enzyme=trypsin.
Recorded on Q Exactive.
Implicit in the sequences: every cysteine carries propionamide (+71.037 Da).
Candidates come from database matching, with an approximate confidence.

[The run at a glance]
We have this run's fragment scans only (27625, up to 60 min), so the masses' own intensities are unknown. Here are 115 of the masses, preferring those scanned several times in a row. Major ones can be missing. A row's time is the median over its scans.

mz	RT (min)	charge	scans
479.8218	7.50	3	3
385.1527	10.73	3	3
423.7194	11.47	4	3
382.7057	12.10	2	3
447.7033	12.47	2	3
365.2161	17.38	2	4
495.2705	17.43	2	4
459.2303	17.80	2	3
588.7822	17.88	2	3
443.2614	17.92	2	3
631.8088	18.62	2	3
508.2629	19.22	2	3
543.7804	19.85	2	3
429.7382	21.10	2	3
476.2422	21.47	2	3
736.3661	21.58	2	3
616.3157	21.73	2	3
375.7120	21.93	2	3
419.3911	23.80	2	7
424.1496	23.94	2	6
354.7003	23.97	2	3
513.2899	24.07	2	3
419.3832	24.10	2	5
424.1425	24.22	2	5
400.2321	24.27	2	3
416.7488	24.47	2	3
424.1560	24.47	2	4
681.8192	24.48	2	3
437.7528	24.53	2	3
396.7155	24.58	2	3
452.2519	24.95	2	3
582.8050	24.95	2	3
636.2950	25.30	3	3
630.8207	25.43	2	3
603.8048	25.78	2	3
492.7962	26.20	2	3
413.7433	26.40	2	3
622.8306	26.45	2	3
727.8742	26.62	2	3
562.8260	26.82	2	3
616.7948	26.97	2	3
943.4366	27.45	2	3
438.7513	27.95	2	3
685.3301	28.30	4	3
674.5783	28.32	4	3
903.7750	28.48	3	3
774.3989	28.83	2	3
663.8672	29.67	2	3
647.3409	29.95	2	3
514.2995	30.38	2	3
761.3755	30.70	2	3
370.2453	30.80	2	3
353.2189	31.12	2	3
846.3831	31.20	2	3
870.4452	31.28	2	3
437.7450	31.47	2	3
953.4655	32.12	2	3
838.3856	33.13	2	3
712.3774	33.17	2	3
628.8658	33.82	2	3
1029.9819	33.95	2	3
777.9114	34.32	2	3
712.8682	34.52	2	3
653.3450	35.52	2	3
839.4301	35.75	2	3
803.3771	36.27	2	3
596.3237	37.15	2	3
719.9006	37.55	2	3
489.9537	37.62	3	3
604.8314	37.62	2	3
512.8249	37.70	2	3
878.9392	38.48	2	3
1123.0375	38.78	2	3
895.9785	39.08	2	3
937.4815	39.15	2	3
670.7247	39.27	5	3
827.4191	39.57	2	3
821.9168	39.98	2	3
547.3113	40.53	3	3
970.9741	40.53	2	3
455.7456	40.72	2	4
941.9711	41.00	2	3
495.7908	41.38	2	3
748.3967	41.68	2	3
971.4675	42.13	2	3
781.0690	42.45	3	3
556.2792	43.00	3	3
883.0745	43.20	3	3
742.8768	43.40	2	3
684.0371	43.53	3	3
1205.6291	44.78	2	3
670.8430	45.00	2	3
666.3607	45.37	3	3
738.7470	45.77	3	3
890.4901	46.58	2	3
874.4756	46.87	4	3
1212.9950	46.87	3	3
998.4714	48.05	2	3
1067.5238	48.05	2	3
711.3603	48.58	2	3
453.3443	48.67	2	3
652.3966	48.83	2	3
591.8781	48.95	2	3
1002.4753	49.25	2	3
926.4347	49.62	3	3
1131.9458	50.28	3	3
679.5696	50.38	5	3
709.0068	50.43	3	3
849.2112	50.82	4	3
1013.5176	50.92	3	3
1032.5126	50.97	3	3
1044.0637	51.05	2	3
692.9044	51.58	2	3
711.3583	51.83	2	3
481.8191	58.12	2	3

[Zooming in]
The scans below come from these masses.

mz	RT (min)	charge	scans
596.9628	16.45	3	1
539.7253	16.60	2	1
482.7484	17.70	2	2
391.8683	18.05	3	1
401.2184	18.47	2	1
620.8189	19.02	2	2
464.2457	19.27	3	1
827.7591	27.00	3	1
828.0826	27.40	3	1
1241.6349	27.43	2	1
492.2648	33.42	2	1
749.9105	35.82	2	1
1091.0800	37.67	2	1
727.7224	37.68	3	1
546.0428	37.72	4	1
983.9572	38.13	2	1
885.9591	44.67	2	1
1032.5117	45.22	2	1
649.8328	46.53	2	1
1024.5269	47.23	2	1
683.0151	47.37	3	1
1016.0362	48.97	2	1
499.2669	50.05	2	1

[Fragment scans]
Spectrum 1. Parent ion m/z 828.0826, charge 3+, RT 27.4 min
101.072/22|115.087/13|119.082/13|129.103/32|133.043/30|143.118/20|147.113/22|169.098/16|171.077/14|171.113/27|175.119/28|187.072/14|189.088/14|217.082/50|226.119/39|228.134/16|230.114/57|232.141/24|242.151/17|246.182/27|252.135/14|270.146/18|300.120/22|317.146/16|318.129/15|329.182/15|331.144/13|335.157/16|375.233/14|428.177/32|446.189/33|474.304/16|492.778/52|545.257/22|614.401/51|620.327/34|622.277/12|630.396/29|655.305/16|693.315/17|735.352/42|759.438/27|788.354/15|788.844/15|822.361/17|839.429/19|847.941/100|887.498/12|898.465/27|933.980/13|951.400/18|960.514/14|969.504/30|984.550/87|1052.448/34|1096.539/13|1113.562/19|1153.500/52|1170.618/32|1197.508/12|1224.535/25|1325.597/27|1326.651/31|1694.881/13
Candidate: TDTQVAATPATVNVQHLN(deam)GSTEVK, probability 99%
Fragment assignments: imm(Q) = 101.072, y1-H2O = 129.103, y1 = 147.113, a2 = 189.088, b2 = 217.082, internal-VAA = 242.151, y2 = 246.182, internal-ATP-H2O = 252.135, internal-ATP = 270.146, b3-H2O = 300.120, b3 = 318.129, internal-TQV = 329.182, b4-H2O = 428.177, b4 = 446.189, b5 = 545.257, y6 = 620.327, y7 = 735.352, y16-NH3++ = 839.429, y16++ = 847.941, y17++ = 898.465, y18++ = 933.980, y19++ = 969.504, y10-NH3 = 1096.539, y10 = 1113.562, y16 = 1694.881

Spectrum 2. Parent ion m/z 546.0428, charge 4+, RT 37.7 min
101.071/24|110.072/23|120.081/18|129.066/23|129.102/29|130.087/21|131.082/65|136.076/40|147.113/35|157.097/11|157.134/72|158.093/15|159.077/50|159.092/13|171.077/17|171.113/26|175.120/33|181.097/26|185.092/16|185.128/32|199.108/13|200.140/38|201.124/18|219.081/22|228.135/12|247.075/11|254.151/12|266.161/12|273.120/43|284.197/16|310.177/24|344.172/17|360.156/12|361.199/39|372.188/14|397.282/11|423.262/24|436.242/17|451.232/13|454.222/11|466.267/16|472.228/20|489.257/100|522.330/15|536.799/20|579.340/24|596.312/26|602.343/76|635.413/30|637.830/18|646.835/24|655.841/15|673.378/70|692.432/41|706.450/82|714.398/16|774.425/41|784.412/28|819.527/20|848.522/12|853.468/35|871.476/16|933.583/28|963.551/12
Candidate: ALEHKPFDLGTTPTAIQWR, probability 99%
Fragment assignments: imm(Q) = 101.071, imm(H) = 110.072, imm(F) = 120.081, a2 = 157.134, y1-NH3 = 158.093, imm(W) = 159.092, internal-LG = 171.113, y1 = 175.120, internal-TP-H2O = 181.097, b2 = 185.128, internal-TP = 199.108, internal-HK = 266.161, y2-NH3 = 344.172, internal-PFD = 360.156, y2 = 361.199, y7++ = 436.242, b4 = 451.232, y3-NH3 = 472.228, y3 = 489.257, b11-H2O++ = 596.312, y4 = 602.343, b12-H2O++ = 646.835, b12++ = 655.841, y5 = 673.378, y6 = 774.425, y7-H2O = 853.468, y7 = 871.476
Probably co-isolated: SANIALVLYK (2+, m/z 546.33): y1 = 147.113, b2 = 159.077, b3 = 273.120, y2 = 310.177, y3 = 423.262, y4 = 522.330, y5 = 635.413, y6 = 706.450

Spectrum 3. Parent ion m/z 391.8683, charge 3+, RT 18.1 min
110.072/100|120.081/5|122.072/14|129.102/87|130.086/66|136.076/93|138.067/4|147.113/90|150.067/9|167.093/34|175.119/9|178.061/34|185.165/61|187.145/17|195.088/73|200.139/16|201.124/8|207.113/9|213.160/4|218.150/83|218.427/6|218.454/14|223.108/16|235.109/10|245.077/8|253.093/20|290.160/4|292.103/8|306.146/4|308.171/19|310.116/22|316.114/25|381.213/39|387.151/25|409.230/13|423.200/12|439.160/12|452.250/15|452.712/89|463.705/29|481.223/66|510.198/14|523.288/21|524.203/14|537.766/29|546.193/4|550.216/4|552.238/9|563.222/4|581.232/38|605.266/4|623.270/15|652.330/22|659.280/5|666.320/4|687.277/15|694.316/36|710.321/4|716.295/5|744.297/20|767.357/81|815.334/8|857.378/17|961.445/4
Candidate: VLGHDEAAYAK, probability 99%
Fragment assignments: imm(H) = 110.072, y1-H2O = 129.102, y1-NH3 = 130.086, imm(Y) = 136.076, y1 = 147.113, internal-GH-CO = 167.093, a2 = 185.165, internal-GH = 195.088, y2-H2O = 200.139, y2-NH3 = 201.124, internal-AY-CO = 207.113, b2 = 213.160, y2 = 218.150, internal-AY = 235.109, internal-DE = 245.077, internal-HD = 253.093, internal-AAY = 306.146, internal-LGH = 308.171, internal-GHD = 310.116, internal-DEA = 316.114, y3 = 381.213, internal-DEAA = 387.151, internal-LGHD = 423.200, internal-GHDE = 439.160, y4 = 452.250, y8++ = 452.712, y9++ = 481.223, y5 = 523.288, y10++ = 537.766, y6 = 652.330, y7 = 767.357, y9 = 961.445

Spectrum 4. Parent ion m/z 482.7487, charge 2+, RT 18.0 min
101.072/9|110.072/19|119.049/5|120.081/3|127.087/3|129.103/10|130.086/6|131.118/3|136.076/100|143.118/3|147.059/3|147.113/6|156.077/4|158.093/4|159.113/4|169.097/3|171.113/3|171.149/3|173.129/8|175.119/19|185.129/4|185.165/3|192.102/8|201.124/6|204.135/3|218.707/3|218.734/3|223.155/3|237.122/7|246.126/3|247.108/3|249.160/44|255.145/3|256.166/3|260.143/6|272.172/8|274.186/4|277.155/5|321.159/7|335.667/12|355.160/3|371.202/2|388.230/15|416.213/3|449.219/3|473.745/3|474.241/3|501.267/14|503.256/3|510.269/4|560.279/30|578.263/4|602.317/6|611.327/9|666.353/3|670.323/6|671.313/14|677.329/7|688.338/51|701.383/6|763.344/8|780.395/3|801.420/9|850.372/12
Candidate: YLQGDNVR, probability 99%
Fragment assignments: imm(Q) = 101.072, imm(Y) = 136.076, y1-NH3 = 158.093, y1 = 175.119, a2 = 249.160, y2 = 274.186, b2 = 277.155, y6-H2O++ = 335.667, y3-NH3 = 371.202, y3 = 388.230, parent-H2O++ = 473.745, y4 = 503.256, y5 = 560.279, y6-H2O = 670.323, y6-NH3 = 671.313, y6 = 688.338, y7 = 801.420

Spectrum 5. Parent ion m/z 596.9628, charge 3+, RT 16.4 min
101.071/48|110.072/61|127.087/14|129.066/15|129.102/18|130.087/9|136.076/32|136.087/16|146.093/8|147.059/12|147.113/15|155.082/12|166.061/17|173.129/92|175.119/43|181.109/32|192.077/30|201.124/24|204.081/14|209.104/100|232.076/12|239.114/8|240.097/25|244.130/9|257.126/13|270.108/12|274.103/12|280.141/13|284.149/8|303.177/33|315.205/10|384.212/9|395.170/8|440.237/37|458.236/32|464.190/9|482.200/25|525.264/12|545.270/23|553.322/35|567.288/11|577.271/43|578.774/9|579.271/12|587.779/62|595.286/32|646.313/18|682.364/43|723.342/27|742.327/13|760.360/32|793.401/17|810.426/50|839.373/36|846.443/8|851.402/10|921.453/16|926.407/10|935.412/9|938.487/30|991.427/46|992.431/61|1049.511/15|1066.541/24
Candidate: AHADSLQQQQELHQR, probability 99%
Fragment assignments: imm(Q) = 101.071, imm(H) = 110.072, internal-SL-CO = 173.129, y1 = 175.119, a2 = 181.109, internal-SL = 201.124, b2 = 209.104, internal-QQ = 257.126, internal-ADS = 274.103, b3 = 280.141, y2 = 303.177, b4 = 395.170, y3 = 440.237, b5-H2O = 464.190, b5 = 482.200, y8-NH3++ = 525.264, y4 = 553.322, a6 = 567.288, b6-H2O = 577.271, b6 = 595.286, y5 = 682.364, b7 = 723.342, y6-NH3 = 793.401, y6 = 810.426, b8 = 851.402, y7-NH3 = 921.453, y7 = 938.487, y8-NH3 = 1049.511, y8 = 1066.541

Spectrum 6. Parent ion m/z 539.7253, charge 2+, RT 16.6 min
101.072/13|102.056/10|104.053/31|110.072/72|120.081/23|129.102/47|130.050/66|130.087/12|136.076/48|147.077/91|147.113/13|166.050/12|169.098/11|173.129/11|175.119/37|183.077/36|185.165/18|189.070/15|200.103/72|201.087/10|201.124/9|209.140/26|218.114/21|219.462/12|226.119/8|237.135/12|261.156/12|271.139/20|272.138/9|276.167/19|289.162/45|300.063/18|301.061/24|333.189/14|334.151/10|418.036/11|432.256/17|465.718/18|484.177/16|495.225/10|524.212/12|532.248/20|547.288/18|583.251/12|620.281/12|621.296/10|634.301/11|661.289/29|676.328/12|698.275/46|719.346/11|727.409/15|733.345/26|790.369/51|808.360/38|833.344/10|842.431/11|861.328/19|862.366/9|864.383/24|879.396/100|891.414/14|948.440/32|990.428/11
Candidate: SSHGDVDYAQ, probability 99%
Fragment assignments: imm(Q) = 101.072, imm(H) = 110.072, y1-NH3 = 130.050, imm(Y) = 136.076, y1 = 147.077, y2-H2O = 200.103, y2-NH3 = 201.087, y2 = 218.114, b5 = 484.177, b6 = 583.251, b7 = 698.275, a8 = 833.344, b8 = 861.328

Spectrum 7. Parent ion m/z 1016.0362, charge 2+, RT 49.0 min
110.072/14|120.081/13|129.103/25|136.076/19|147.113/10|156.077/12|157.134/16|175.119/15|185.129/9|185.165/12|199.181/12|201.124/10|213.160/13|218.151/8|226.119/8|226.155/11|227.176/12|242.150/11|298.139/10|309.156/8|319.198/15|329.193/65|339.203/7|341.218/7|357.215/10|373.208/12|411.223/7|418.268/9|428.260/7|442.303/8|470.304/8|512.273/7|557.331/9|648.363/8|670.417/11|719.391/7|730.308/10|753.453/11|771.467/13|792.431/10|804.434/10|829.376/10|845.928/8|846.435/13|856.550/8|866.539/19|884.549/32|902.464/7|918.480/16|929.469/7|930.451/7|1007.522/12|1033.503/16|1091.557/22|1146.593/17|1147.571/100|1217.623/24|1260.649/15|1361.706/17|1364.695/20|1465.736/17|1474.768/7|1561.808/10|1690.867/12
Candidate: LLNPGATFALDNASFAVPGR, probability 99%
Fragment assignments: imm(F) = 120.081, y1 = 175.119, a2 = 199.181, internal-PGA = 226.119, b2 = 227.176, y3 = 329.193, b3 = 341.218, y4 = 428.260, y8 = 804.434, y17++ = 845.928, y17++ 13C = 846.435, y9 = 918.480, parent-NH3++ = 1007.522, y10 = 1033.503, y11 = 1146.593, y12 = 1217.623, y13 = 1364.695, y14 = 1465.736, y17 = 1690.867
Probably co-isolated: KLDLSLTIPEAMATEVTAK (2+, m/z 1016.06): y1 = 147.113, y2 = 218.151, y3 = 319.198, b3 = 357.215, y4 = 418.268, b5 = 557.331, b6 = 670.417, y7 = 719.391, b8 = 884.549, y11 = 1147.571, y12 = 1260.649, y15 = 1561.808

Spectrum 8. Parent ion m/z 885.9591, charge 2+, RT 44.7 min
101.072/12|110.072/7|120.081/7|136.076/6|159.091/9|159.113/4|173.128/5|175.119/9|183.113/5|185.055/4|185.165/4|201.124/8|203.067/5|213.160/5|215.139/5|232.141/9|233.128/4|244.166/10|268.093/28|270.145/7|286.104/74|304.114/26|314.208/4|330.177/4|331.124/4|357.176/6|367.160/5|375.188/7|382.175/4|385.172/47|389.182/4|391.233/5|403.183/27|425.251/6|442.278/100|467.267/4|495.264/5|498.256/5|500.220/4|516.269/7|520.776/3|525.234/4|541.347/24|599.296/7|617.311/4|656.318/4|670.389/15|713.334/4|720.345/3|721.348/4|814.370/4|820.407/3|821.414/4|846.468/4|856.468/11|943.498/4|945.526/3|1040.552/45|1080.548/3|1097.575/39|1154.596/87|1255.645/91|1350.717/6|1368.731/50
Candidate: DSTVLTGGPSWEVPLGR, probability 98%
Fragment assignments: imm(W) = 159.091, internal-TV-CO = 173.128, y1 = 175.119, internal-TV-H2O = 183.113, b2-H2O = 185.055, internal-VL-CO = 185.165, internal-TV = 201.124, b2 = 203.067, internal-VL = 213.160, internal-LT = 215.139, y2 = 232.141, b3-H2O = 286.104, b3 = 304.114, internal-TVL = 314.208, a4 = 375.188, b4-H2O = 385.172, b4 = 403.183, y4-NH3 = 425.251, y4 = 442.278, b5-H2O = 498.256, b5 = 516.269, y9++ = 520.776, y5 = 541.347, b6 = 617.311, y6 = 670.389, y7 = 856.468, y8 = 943.498, y9 = 1040.552, y10-NH3 = 1080.548, y10 = 1097.575, y11 = 1154.596, y12 = 1255.645, y13-H2O = 1350.717, y13 = 1368.731

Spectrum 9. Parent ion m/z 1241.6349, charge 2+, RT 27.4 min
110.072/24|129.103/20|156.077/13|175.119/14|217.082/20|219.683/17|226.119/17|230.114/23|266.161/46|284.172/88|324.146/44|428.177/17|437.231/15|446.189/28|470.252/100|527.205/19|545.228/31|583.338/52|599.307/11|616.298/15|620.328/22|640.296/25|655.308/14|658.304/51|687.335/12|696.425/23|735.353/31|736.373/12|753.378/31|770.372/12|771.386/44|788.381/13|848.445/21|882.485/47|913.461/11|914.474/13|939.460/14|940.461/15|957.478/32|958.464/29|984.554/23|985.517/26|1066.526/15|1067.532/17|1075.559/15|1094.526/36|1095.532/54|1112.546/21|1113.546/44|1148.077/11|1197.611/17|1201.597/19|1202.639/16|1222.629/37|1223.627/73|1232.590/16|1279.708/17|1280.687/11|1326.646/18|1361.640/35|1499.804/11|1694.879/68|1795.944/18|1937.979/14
The same neutral mass as scan 1, in a different charge state and at about the same time. Recurring here: scan 1's b2, b4, y6, y7, y10 and y16.
Candidate: TDTQVAATPATVNVQHLN(deam)GSTEVK, probability 90%
Fragment assignments: imm(H) = 110.072, y1-H2O = 129.103, b2 = 217.082, b4-H2O = 428.177, b4 = 446.189, b6 = 616.298, y6 = 620.328, b7 = 687.335, y7 = 735.353, b8-H2O = 770.372, b8 = 788.381, y8 = 848.445, b10-NH3 = 939.460, b10-NH3 13C = 940.461, y10-H2O = 1095.532, y10 = 1113.546, y12 = 1326.646, y16 = 1694.879, y17 = 1795.944, y19 = 1937.979

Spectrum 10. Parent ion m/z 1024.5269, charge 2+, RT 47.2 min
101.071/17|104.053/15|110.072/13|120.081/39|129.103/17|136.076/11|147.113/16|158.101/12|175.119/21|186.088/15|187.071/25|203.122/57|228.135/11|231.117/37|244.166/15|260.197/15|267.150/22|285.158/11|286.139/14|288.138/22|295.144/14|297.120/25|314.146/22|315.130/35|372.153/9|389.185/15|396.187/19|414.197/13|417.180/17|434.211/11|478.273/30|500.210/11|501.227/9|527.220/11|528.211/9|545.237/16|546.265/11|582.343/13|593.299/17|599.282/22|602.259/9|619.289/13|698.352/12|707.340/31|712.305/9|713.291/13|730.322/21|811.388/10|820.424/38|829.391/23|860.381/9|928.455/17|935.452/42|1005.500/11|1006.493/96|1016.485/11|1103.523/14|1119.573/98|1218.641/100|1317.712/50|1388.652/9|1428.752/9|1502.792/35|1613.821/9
Candidate: MVGEQGQVVLADINDSMLK isolated at M+1, probability 90%
Fragment assignments: imm(Q) = 101.071, imm(M) = 104.053, y1-H2O = 129.103, y1 = 147.113, internal-QG = 186.088, internal-GE = 187.071, a2 = 203.122, internal-QV = 228.135, b2 = 231.117, y2 = 260.197, internal-GQV = 285.158, internal-VGE = 286.139, b3 = 288.138, internal-GEQ-H2O = 297.120, internal-QGQ = 314.146, internal-GEQ = 315.130, internal-GEQG = 372.153, a4 = 389.185, internal-VGEQ = 414.197, b4 = 417.180, y4 = 478.273, b5-NH3 = 528.211, b5 = 545.237, y5 = 593.299, b6 = 602.259, y6 = 707.340, b7-H2O = 712.305, b7-NH3 = 713.291, b7 = 730.322, y7 = 820.424, b8 = 829.391, b9 = 928.455, y8 = 935.452, y9 = 1006.493, y10 = 1119.573, y11 = 1218.641, y12 = 1317.712, y13-NH3 = 1428.752, y14 = 1502.792, y15-NH3 = 1613.821

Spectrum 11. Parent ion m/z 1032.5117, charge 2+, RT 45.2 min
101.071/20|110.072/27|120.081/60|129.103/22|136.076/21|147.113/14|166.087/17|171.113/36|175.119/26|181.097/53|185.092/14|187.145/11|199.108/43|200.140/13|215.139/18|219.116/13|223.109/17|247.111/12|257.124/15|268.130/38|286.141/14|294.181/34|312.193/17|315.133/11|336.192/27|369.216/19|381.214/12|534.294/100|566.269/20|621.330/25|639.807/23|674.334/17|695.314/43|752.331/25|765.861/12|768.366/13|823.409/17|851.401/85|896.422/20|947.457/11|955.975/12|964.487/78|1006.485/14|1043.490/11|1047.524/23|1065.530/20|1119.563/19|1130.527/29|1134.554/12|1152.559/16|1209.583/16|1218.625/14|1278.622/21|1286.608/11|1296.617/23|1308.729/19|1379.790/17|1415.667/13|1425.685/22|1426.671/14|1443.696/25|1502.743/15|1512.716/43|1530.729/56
Candidate: M(ox)VGEQGQVVLADINDSMLK isolated at M+1, probability 45%
Fragment assignments: imm(Q) = 101.071, y1-H2O = 129.103, y1 = 147.113, a2 = 219.116, b2 = 247.111, y9 = 1006.485, y10 = 1119.563, y11 = 1218.625

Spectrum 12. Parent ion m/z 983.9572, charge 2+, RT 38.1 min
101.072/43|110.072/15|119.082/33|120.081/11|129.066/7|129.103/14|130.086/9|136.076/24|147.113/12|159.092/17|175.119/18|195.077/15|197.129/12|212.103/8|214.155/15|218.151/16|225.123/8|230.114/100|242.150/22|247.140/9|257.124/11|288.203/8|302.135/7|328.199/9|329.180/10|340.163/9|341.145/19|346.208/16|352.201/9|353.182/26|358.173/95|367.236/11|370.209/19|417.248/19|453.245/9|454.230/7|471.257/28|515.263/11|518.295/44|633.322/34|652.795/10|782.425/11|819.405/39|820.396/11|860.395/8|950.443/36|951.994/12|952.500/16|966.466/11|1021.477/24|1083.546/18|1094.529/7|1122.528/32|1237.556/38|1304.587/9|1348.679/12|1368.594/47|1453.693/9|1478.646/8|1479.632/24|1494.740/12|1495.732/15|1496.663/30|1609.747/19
Candidate: TQQLQMDTAMWDTAQAK, probability 99%
Fragment assignments: imm(Q) = 101.072, y1-H2O = 129.103, y1-NH3 = 130.086, y1 = 147.113, imm(W) = 159.092, b2-H2O = 212.103, internal-QL-CO = 214.155, y2 = 218.151, b2 = 230.114, internal-QL = 242.150, internal-QQ = 257.124, y3-H2O = 328.199, y3-NH3 = 329.180, b3-H2O = 340.163, b3-NH3 = 341.145, y3 = 346.208, b3 = 358.173, internal-QQL = 370.209, y4 = 417.248, b4-H2O = 453.245, b4-NH3 = 454.230, b4 = 471.257, y5 = 518.295, y6 = 633.322, y7 = 819.405, y15-H2O++ = 860.395, y8 = 950.443, y9 = 1021.477, y10 = 1122.528, y11 = 1237.556, y12 = 1368.594, y13-H2O = 1478.646, y13-NH3 = 1479.632, y13 = 1496.663, y14 = 1609.747

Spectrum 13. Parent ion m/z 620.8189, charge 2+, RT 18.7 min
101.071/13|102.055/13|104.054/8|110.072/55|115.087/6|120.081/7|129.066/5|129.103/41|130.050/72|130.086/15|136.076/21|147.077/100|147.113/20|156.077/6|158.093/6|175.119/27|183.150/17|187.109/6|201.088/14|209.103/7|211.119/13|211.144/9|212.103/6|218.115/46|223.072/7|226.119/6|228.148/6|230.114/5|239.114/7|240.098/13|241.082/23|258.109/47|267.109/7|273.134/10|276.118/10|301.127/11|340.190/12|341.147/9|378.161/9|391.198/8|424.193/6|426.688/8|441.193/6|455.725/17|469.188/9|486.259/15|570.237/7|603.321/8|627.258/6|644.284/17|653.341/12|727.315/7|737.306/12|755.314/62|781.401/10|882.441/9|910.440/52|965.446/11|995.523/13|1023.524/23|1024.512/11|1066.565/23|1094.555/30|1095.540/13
Candidate: ARPQAEQELAQ, probability 99%
Fragment assignments: imm(Q) = 101.071, imm(E) = 102.055, y1-H2O = 129.066, y1-NH3 = 130.050, y1 = 147.077, y2-NH3 = 201.088, b2-NH3 = 211.119, y2 = 218.115, b2 = 228.148, b7++ = 391.198, b8++ = 455.725, b6 = 653.341, b7 = 781.401, a8 = 882.441, b8 = 910.440, b9 = 1023.524, a10 = 1066.565, b10 = 1094.555

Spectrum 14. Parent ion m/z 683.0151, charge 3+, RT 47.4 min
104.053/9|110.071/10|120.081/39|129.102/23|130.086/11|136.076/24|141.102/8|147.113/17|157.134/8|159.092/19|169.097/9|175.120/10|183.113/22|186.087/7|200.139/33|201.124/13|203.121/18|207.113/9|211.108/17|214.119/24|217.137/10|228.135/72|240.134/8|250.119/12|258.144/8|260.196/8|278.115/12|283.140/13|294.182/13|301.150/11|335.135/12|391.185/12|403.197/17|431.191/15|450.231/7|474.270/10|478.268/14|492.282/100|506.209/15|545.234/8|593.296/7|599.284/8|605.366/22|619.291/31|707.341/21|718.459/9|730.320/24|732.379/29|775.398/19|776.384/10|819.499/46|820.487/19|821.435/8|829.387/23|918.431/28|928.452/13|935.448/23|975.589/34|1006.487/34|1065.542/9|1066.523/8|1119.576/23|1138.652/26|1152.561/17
Candidate: MVGEQGQVVLADINDSMLK, probability 99%
Fragment assignments: imm(M) = 104.053, y1-H2O = 129.102, y1-NH3 = 130.086, y1 = 147.113, a2 = 203.121, y2 = 260.196, y4 = 478.268, b5 = 545.234, y5 = 593.296, y6 = 707.341, b7 = 730.320, b8 = 829.387, y8-NH3 = 918.431, b9 = 928.452, y8 = 935.448, y9 = 1006.487, y10 = 1119.576
Probably co-isolated: INYGVTLLPTFK (2+, m/z 683.39): b2 = 228.135, y2 = 294.182, y4 = 492.282, y5 = 605.366, y7 = 819.499, y9 = 975.589, y10 = 1138.652

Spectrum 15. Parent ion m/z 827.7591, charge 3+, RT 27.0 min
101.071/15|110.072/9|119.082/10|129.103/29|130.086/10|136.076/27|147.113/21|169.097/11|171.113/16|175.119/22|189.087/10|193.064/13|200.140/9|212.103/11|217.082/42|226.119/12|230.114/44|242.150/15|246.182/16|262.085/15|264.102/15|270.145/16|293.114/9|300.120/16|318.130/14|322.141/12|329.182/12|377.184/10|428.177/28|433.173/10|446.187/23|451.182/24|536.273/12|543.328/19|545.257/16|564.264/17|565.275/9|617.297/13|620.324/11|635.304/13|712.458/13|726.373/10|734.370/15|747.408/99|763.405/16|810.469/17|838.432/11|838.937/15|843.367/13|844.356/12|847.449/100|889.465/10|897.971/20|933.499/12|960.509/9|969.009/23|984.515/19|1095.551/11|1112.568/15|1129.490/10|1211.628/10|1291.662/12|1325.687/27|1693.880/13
Against scan 1, the neutral mass is about 0.97 Da lighter. The peaks in common include that scan's b2, b3, b4, b5, y1, y2 and y6. Moved by the same mass, divided by the ion's charge: scan 1's y7 to 734.370, y10 to 1112.568, y16 to 1693.880, y17++ to 897.971, y18++ to 933.499.
Candidate: TDTQVAATPATVNVQHLNGSTEVK, probability 99%
Fragment assignments: imm(Q) = 101.071, imm(H) = 110.072, y1-H2O = 129.103, y1-NH3 = 130.086, y1 = 147.113, internal-PA = 169.097, internal-VA = 171.113, a2 = 189.087, internal-TQ-H2O = 212.103, b2 = 217.082, internal-TQ = 230.114, internal-VAA = 242.150, y2 = 246.182, internal-ATP = 270.145, b3-H2O = 300.120, b3 = 318.130, internal-TQV = 329.182, b4-H2O = 428.177, b4 = 446.187, b5 = 545.257, y6 = 620.324, y7 = 734.370, y14++ = 763.405, y16-H2O++ = 838.432, y16-NH3++ = 838.937, y8 = 847.449, y17-NH3++ = 889.465, y17++ = 897.971, y18++ = 933.499, y19-NH3++ = 960.509, y19++ = 969.009, y9 = 984.515, y10-NH3 = 1095.551, y10 = 1112.568, y11 = 1211.628, y12 = 1325.687, y16 = 1693.880

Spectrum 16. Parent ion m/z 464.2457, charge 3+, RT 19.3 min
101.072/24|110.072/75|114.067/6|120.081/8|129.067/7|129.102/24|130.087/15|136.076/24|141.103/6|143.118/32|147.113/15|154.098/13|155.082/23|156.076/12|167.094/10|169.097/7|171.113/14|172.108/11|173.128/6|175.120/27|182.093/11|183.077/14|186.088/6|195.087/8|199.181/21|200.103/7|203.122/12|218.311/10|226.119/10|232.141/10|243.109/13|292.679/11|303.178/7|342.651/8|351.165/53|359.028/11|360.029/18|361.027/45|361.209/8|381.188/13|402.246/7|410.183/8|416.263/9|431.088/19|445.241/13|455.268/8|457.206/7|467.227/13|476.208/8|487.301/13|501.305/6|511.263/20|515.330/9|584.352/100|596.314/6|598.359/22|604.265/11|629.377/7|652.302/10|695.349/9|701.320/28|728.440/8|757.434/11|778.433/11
Candidate: QAGLDQGHPALQR, probability 99%
Fragment assignments: a1 = 101.072, imm(H) = 110.072, a2 = 172.108, y1 = 175.120, b2-H2O = 182.093, b2-NH3 = 183.077, b2 = 200.103, y5++ = 292.679, y2 = 303.178, y6++ = 361.209, y3 = 416.263, y8-NH3++ = 445.241, b5-H2O = 467.227, y4 = 487.301, y9++ = 511.263, y5 = 584.352, y11++ = 596.314, b7-H2O = 652.302, y7 = 778.433

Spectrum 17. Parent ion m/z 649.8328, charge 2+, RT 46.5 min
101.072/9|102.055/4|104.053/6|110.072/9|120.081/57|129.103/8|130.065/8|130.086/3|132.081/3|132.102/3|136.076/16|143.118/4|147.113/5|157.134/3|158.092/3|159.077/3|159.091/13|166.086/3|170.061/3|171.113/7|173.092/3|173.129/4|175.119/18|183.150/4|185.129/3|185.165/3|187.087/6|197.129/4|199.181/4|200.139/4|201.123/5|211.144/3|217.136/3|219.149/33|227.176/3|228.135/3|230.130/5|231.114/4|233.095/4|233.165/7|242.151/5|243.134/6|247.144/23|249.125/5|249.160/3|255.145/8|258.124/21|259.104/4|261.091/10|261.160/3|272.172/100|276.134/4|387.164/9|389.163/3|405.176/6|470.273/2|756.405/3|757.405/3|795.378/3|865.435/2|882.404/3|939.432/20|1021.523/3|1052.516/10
Candidate: VFIGSFNFDPR, probability 99%
Fragment assignments: imm(F) = 120.081, internal-IG-CO = 143.118, y1-NH3 = 158.092, internal-IG = 171.113, y1 = 175.119, a2 = 219.149, internal-FI-CO = 233.165, b2 = 247.144, y2-NH3 = 255.145, internal-FI = 261.160, y2 = 272.172, y6 = 795.378, y7 = 882.404, y8 = 939.432, y9 = 1052.516

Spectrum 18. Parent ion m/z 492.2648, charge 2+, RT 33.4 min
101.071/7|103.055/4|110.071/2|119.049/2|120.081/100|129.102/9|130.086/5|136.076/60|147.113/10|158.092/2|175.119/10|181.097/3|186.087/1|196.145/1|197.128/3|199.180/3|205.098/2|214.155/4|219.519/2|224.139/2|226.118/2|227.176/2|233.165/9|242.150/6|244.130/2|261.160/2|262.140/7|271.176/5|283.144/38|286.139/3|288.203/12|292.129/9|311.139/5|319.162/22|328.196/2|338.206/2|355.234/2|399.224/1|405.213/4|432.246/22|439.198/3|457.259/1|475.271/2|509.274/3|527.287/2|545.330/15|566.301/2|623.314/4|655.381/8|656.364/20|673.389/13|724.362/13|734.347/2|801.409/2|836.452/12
Candidate: FYQLLGDK, probability 99%
Fragment assignments: imm(Q) = 101.071, imm(F) = 120.081, y1-H2O = 129.102, y1-NH3 = 130.086, imm(Y) = 136.076, y1 = 147.113, internal-LL-CO = 199.180, internal-QL-CO = 214.155, internal-LL = 227.176, internal-QL = 242.150, y2-H2O = 244.130, y2 = 262.140, a2 = 283.144, internal-LGD = 286.139, internal-YQ = 292.129, b2 = 311.139, y3 = 319.162, y6-H2O++ = 328.196, internal-QLL = 355.234, internal-LLGD = 399.224, internal-YQL = 405.213, y4 = 432.246, b3 = 439.198, y5 = 545.330, y6-H2O = 655.381, y6-NH3 = 656.364, y6 = 673.389, y7 = 836.452

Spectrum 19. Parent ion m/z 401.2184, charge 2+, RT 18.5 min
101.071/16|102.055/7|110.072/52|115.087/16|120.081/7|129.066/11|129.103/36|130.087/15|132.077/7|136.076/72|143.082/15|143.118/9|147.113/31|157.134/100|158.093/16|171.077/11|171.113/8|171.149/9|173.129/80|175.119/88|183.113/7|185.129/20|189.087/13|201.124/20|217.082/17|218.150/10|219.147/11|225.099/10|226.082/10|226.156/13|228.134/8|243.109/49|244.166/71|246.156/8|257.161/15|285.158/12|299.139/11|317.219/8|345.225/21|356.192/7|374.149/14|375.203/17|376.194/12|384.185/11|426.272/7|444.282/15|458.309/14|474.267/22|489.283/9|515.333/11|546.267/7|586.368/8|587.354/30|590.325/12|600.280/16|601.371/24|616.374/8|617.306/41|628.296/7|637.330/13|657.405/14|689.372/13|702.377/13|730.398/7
Candidate: ALNQMPK, probability 99%
Fragment assignments: imm(Q) = 101.071, y1-H2O = 129.103, y1-NH3 = 130.087, y1 = 147.113, a2 = 157.134, b2 = 185.129, y2-H2O = 226.156, y2 = 244.166, internal-LNQ = 356.192, internal-NQM = 374.149, y3 = 375.203, y5-NH3 = 600.280, y5 = 617.306, y6 = 730.398

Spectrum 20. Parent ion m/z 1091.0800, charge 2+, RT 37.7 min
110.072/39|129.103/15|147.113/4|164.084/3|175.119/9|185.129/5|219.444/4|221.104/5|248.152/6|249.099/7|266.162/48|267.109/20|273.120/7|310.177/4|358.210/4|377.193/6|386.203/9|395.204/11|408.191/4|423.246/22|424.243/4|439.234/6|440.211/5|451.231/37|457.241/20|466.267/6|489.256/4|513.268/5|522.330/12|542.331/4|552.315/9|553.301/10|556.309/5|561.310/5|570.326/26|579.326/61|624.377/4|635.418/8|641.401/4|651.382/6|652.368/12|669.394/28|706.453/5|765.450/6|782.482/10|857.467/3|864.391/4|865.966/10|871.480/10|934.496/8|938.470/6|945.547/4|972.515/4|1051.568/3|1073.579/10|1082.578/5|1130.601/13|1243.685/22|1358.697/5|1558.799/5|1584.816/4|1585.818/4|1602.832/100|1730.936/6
Same neutral mass as scan 2, at another charge and at about the same time. The peaks in common include that scan's b2, b4, y1, y3 and y7.
Candidate: ALEHKPFDLGTTPTAIQWR, probability 99%
Fragment assignments: imm(H) = 110.072, y1 = 175.119, b2 = 185.129, internal-EH-H2O = 249.099, internal-HK = 266.162, internal-EH = 267.109, internal-EHK-H2O = 377.193, internal-EHK = 395.204, b4 = 451.231, y3 = 489.256, b5-H2O = 561.310, b5 = 579.326, y15++ = 865.966, y7 = 871.480, y16++ = 934.496, b8 = 938.470, y8 = 972.515, b9 = 1051.568, y9 = 1073.579, parent-NH3++ = 1082.578, y10 = 1130.601, y11 = 1243.685, y12 = 1358.697, y14-H2O = 1584.816, y14-NH3 = 1585.818, y14 = 1602.832, y15 = 1730.936

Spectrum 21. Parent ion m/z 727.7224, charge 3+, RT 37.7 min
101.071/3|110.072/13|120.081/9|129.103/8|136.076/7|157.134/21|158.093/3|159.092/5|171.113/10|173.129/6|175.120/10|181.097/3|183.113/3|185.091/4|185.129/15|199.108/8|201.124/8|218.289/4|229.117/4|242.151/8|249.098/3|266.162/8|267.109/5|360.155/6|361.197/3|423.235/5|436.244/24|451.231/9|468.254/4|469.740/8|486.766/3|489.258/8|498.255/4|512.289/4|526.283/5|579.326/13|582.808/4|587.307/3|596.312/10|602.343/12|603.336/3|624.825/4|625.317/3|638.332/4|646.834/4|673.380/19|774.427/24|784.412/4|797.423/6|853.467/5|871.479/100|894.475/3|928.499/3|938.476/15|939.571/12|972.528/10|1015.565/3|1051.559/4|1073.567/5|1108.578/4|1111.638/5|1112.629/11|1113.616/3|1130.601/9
The same neutral mass as scan 20, at another charge and at about the same time. Shared peaks include scan 20's b8, b9, y1, y3, y7, y8, y9 and y10.
Candidate: ALEHKPFDLGTTPTAIQWR, probability 99%
Fragment assignments: imm(Q) = 101.071, imm(H) = 110.072, imm(F) = 120.081, a2 = 157.134, y1-NH3 = 158.093, imm(W) = 159.092, internal-LG = 171.113, y1 = 175.120, internal-TP-H2O = 181.097, b2 = 185.129, internal-TP = 199.108, internal-DL-CO = 201.124, internal-DL = 229.117, internal-IQ = 242.151, internal-EH-H2O = 249.098, internal-HK = 266.162, internal-EH = 267.109, internal-PFD = 360.155, y2 = 361.197, a4 = 423.235, y7++ = 436.244, b4 = 451.231, b8++ = 469.740, y8++ = 486.766, y3 = 489.258, b9++ = 526.283, b5 = 579.326, b11-H2O++ = 596.312, y4 = 602.343, b12-H2O++ = 646.834, y5 = 673.380, y6 = 774.427, y7-H2O = 853.467, y7 = 871.479, b8 = 938.476, y8 = 972.528, b9 = 1051.559, y9 = 1073.567, b10 = 1108.578, y10 = 1130.601

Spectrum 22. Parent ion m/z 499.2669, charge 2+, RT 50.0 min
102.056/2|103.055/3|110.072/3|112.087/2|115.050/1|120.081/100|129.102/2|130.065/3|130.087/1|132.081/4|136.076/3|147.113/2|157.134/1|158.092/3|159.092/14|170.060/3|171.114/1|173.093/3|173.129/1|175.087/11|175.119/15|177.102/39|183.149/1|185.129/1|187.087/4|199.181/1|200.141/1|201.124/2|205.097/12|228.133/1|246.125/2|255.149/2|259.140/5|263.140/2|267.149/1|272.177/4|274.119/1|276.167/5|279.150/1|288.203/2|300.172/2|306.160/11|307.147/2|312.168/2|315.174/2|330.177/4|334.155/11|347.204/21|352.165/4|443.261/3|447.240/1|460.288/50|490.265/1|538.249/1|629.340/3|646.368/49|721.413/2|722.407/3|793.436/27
Candidate: GFFWLATR, probability 99%
Fragment assignments: imm(R-NH3) = 112.087, imm(F) = 120.081, internal-LA-CO = 157.134, y1-NH3 = 158.092, imm(W) = 159.092, internal-AT = 173.093, y1 = 175.119, a2 = 177.102, internal-LA = 185.129, b2-H2O = 187.087, b2 = 205.097, y2-NH3 = 259.140, internal-WL-CO = 272.177, y2 = 276.167, internal-WL = 300.172, y5-NH3++ = 315.174, y3-NH3 = 330.177, b3-H2O = 334.155, y3 = 347.204, b3 = 352.165, y4-NH3 = 443.261, internal-FWL = 447.240, y4 = 460.288, parent-H2O++ = 490.265, b4 = 538.249, y5-NH3 = 629.340, y5 = 646.368, y6 = 793.436

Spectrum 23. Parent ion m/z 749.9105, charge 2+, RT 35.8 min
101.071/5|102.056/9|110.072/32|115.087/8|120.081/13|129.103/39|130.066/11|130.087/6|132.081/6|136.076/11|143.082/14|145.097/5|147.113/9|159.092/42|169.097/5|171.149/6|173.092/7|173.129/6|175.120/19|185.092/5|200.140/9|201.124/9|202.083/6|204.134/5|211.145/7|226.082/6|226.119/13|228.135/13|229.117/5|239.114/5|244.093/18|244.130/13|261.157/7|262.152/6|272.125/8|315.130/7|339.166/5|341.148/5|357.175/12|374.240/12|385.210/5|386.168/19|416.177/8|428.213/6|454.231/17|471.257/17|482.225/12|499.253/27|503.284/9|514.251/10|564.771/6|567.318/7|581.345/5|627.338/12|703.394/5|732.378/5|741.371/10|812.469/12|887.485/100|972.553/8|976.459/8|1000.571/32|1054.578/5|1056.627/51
Candidate: AAENIIPSTVELGGK, probability 99%
Fragment assignments: imm(E) = 102.056, a2 = 115.087, y1-H2O = 129.103, y1-NH3 = 130.087, b2 = 143.082, y1 = 147.113, y2 = 204.134, internal-LGG = 228.135, a3 = 244.130, y3 = 261.157, b3 = 272.125, internal-AEN = 315.130, internal-ENI-H2O = 339.166, internal-ENI = 357.175, y4 = 374.240, internal-PSTV = 385.210, b4 = 386.168, internal-AENI = 428.213, a5 = 471.257, b5-NH3 = 482.225, b5 = 499.253, y5 = 503.284, internal-PSTVE = 514.251, internal-PSTVEL = 627.338, y7 = 703.394, y9 = 887.485, y10 = 1000.571

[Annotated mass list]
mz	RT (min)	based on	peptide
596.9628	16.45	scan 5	AHADSLQQQQELHQR
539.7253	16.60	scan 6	SSHGDVDYAQ
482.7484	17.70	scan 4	YLQGDNVR
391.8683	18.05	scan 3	VLGHDEAAYAK
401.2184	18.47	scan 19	ALNQMPK
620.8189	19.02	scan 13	ARPQAEQELAQ
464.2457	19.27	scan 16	QAGLDQGHPALQR
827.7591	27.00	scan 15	TDTQVAATPATVNVQHLNGSTEVK
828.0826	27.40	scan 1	TDTQVAATPATVNVQHLN(deam)GSTEVK
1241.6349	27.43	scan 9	TDTQVAATPATVNVQHLN(deam)GSTEVK
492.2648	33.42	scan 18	FYQLLGDK
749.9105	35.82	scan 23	AAENIIPSTVELGGK
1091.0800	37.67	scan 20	ALEHKPFDLGTTPTAIQWR
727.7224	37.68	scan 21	ALEHKPFDLGTTPTAIQWR
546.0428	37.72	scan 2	ALEHKPFDLGTTPTAIQWR
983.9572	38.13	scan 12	TQQLQMDTAMWDTAQAK
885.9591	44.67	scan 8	DSTVLTGGPSWEVPLGR
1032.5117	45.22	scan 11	M(ox)VGEQGQVVLADINDSMLK isolated at M+1 (only a guess)
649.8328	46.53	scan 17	VFIGSFNFDPR
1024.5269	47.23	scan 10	MVGEQGQVVLADINDSMLK isolated at M+1
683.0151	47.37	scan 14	MVGEQGQVVLADINDSMLK
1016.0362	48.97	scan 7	LLNPGATFALDNASFAVPGR
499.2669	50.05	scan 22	GFFWLATR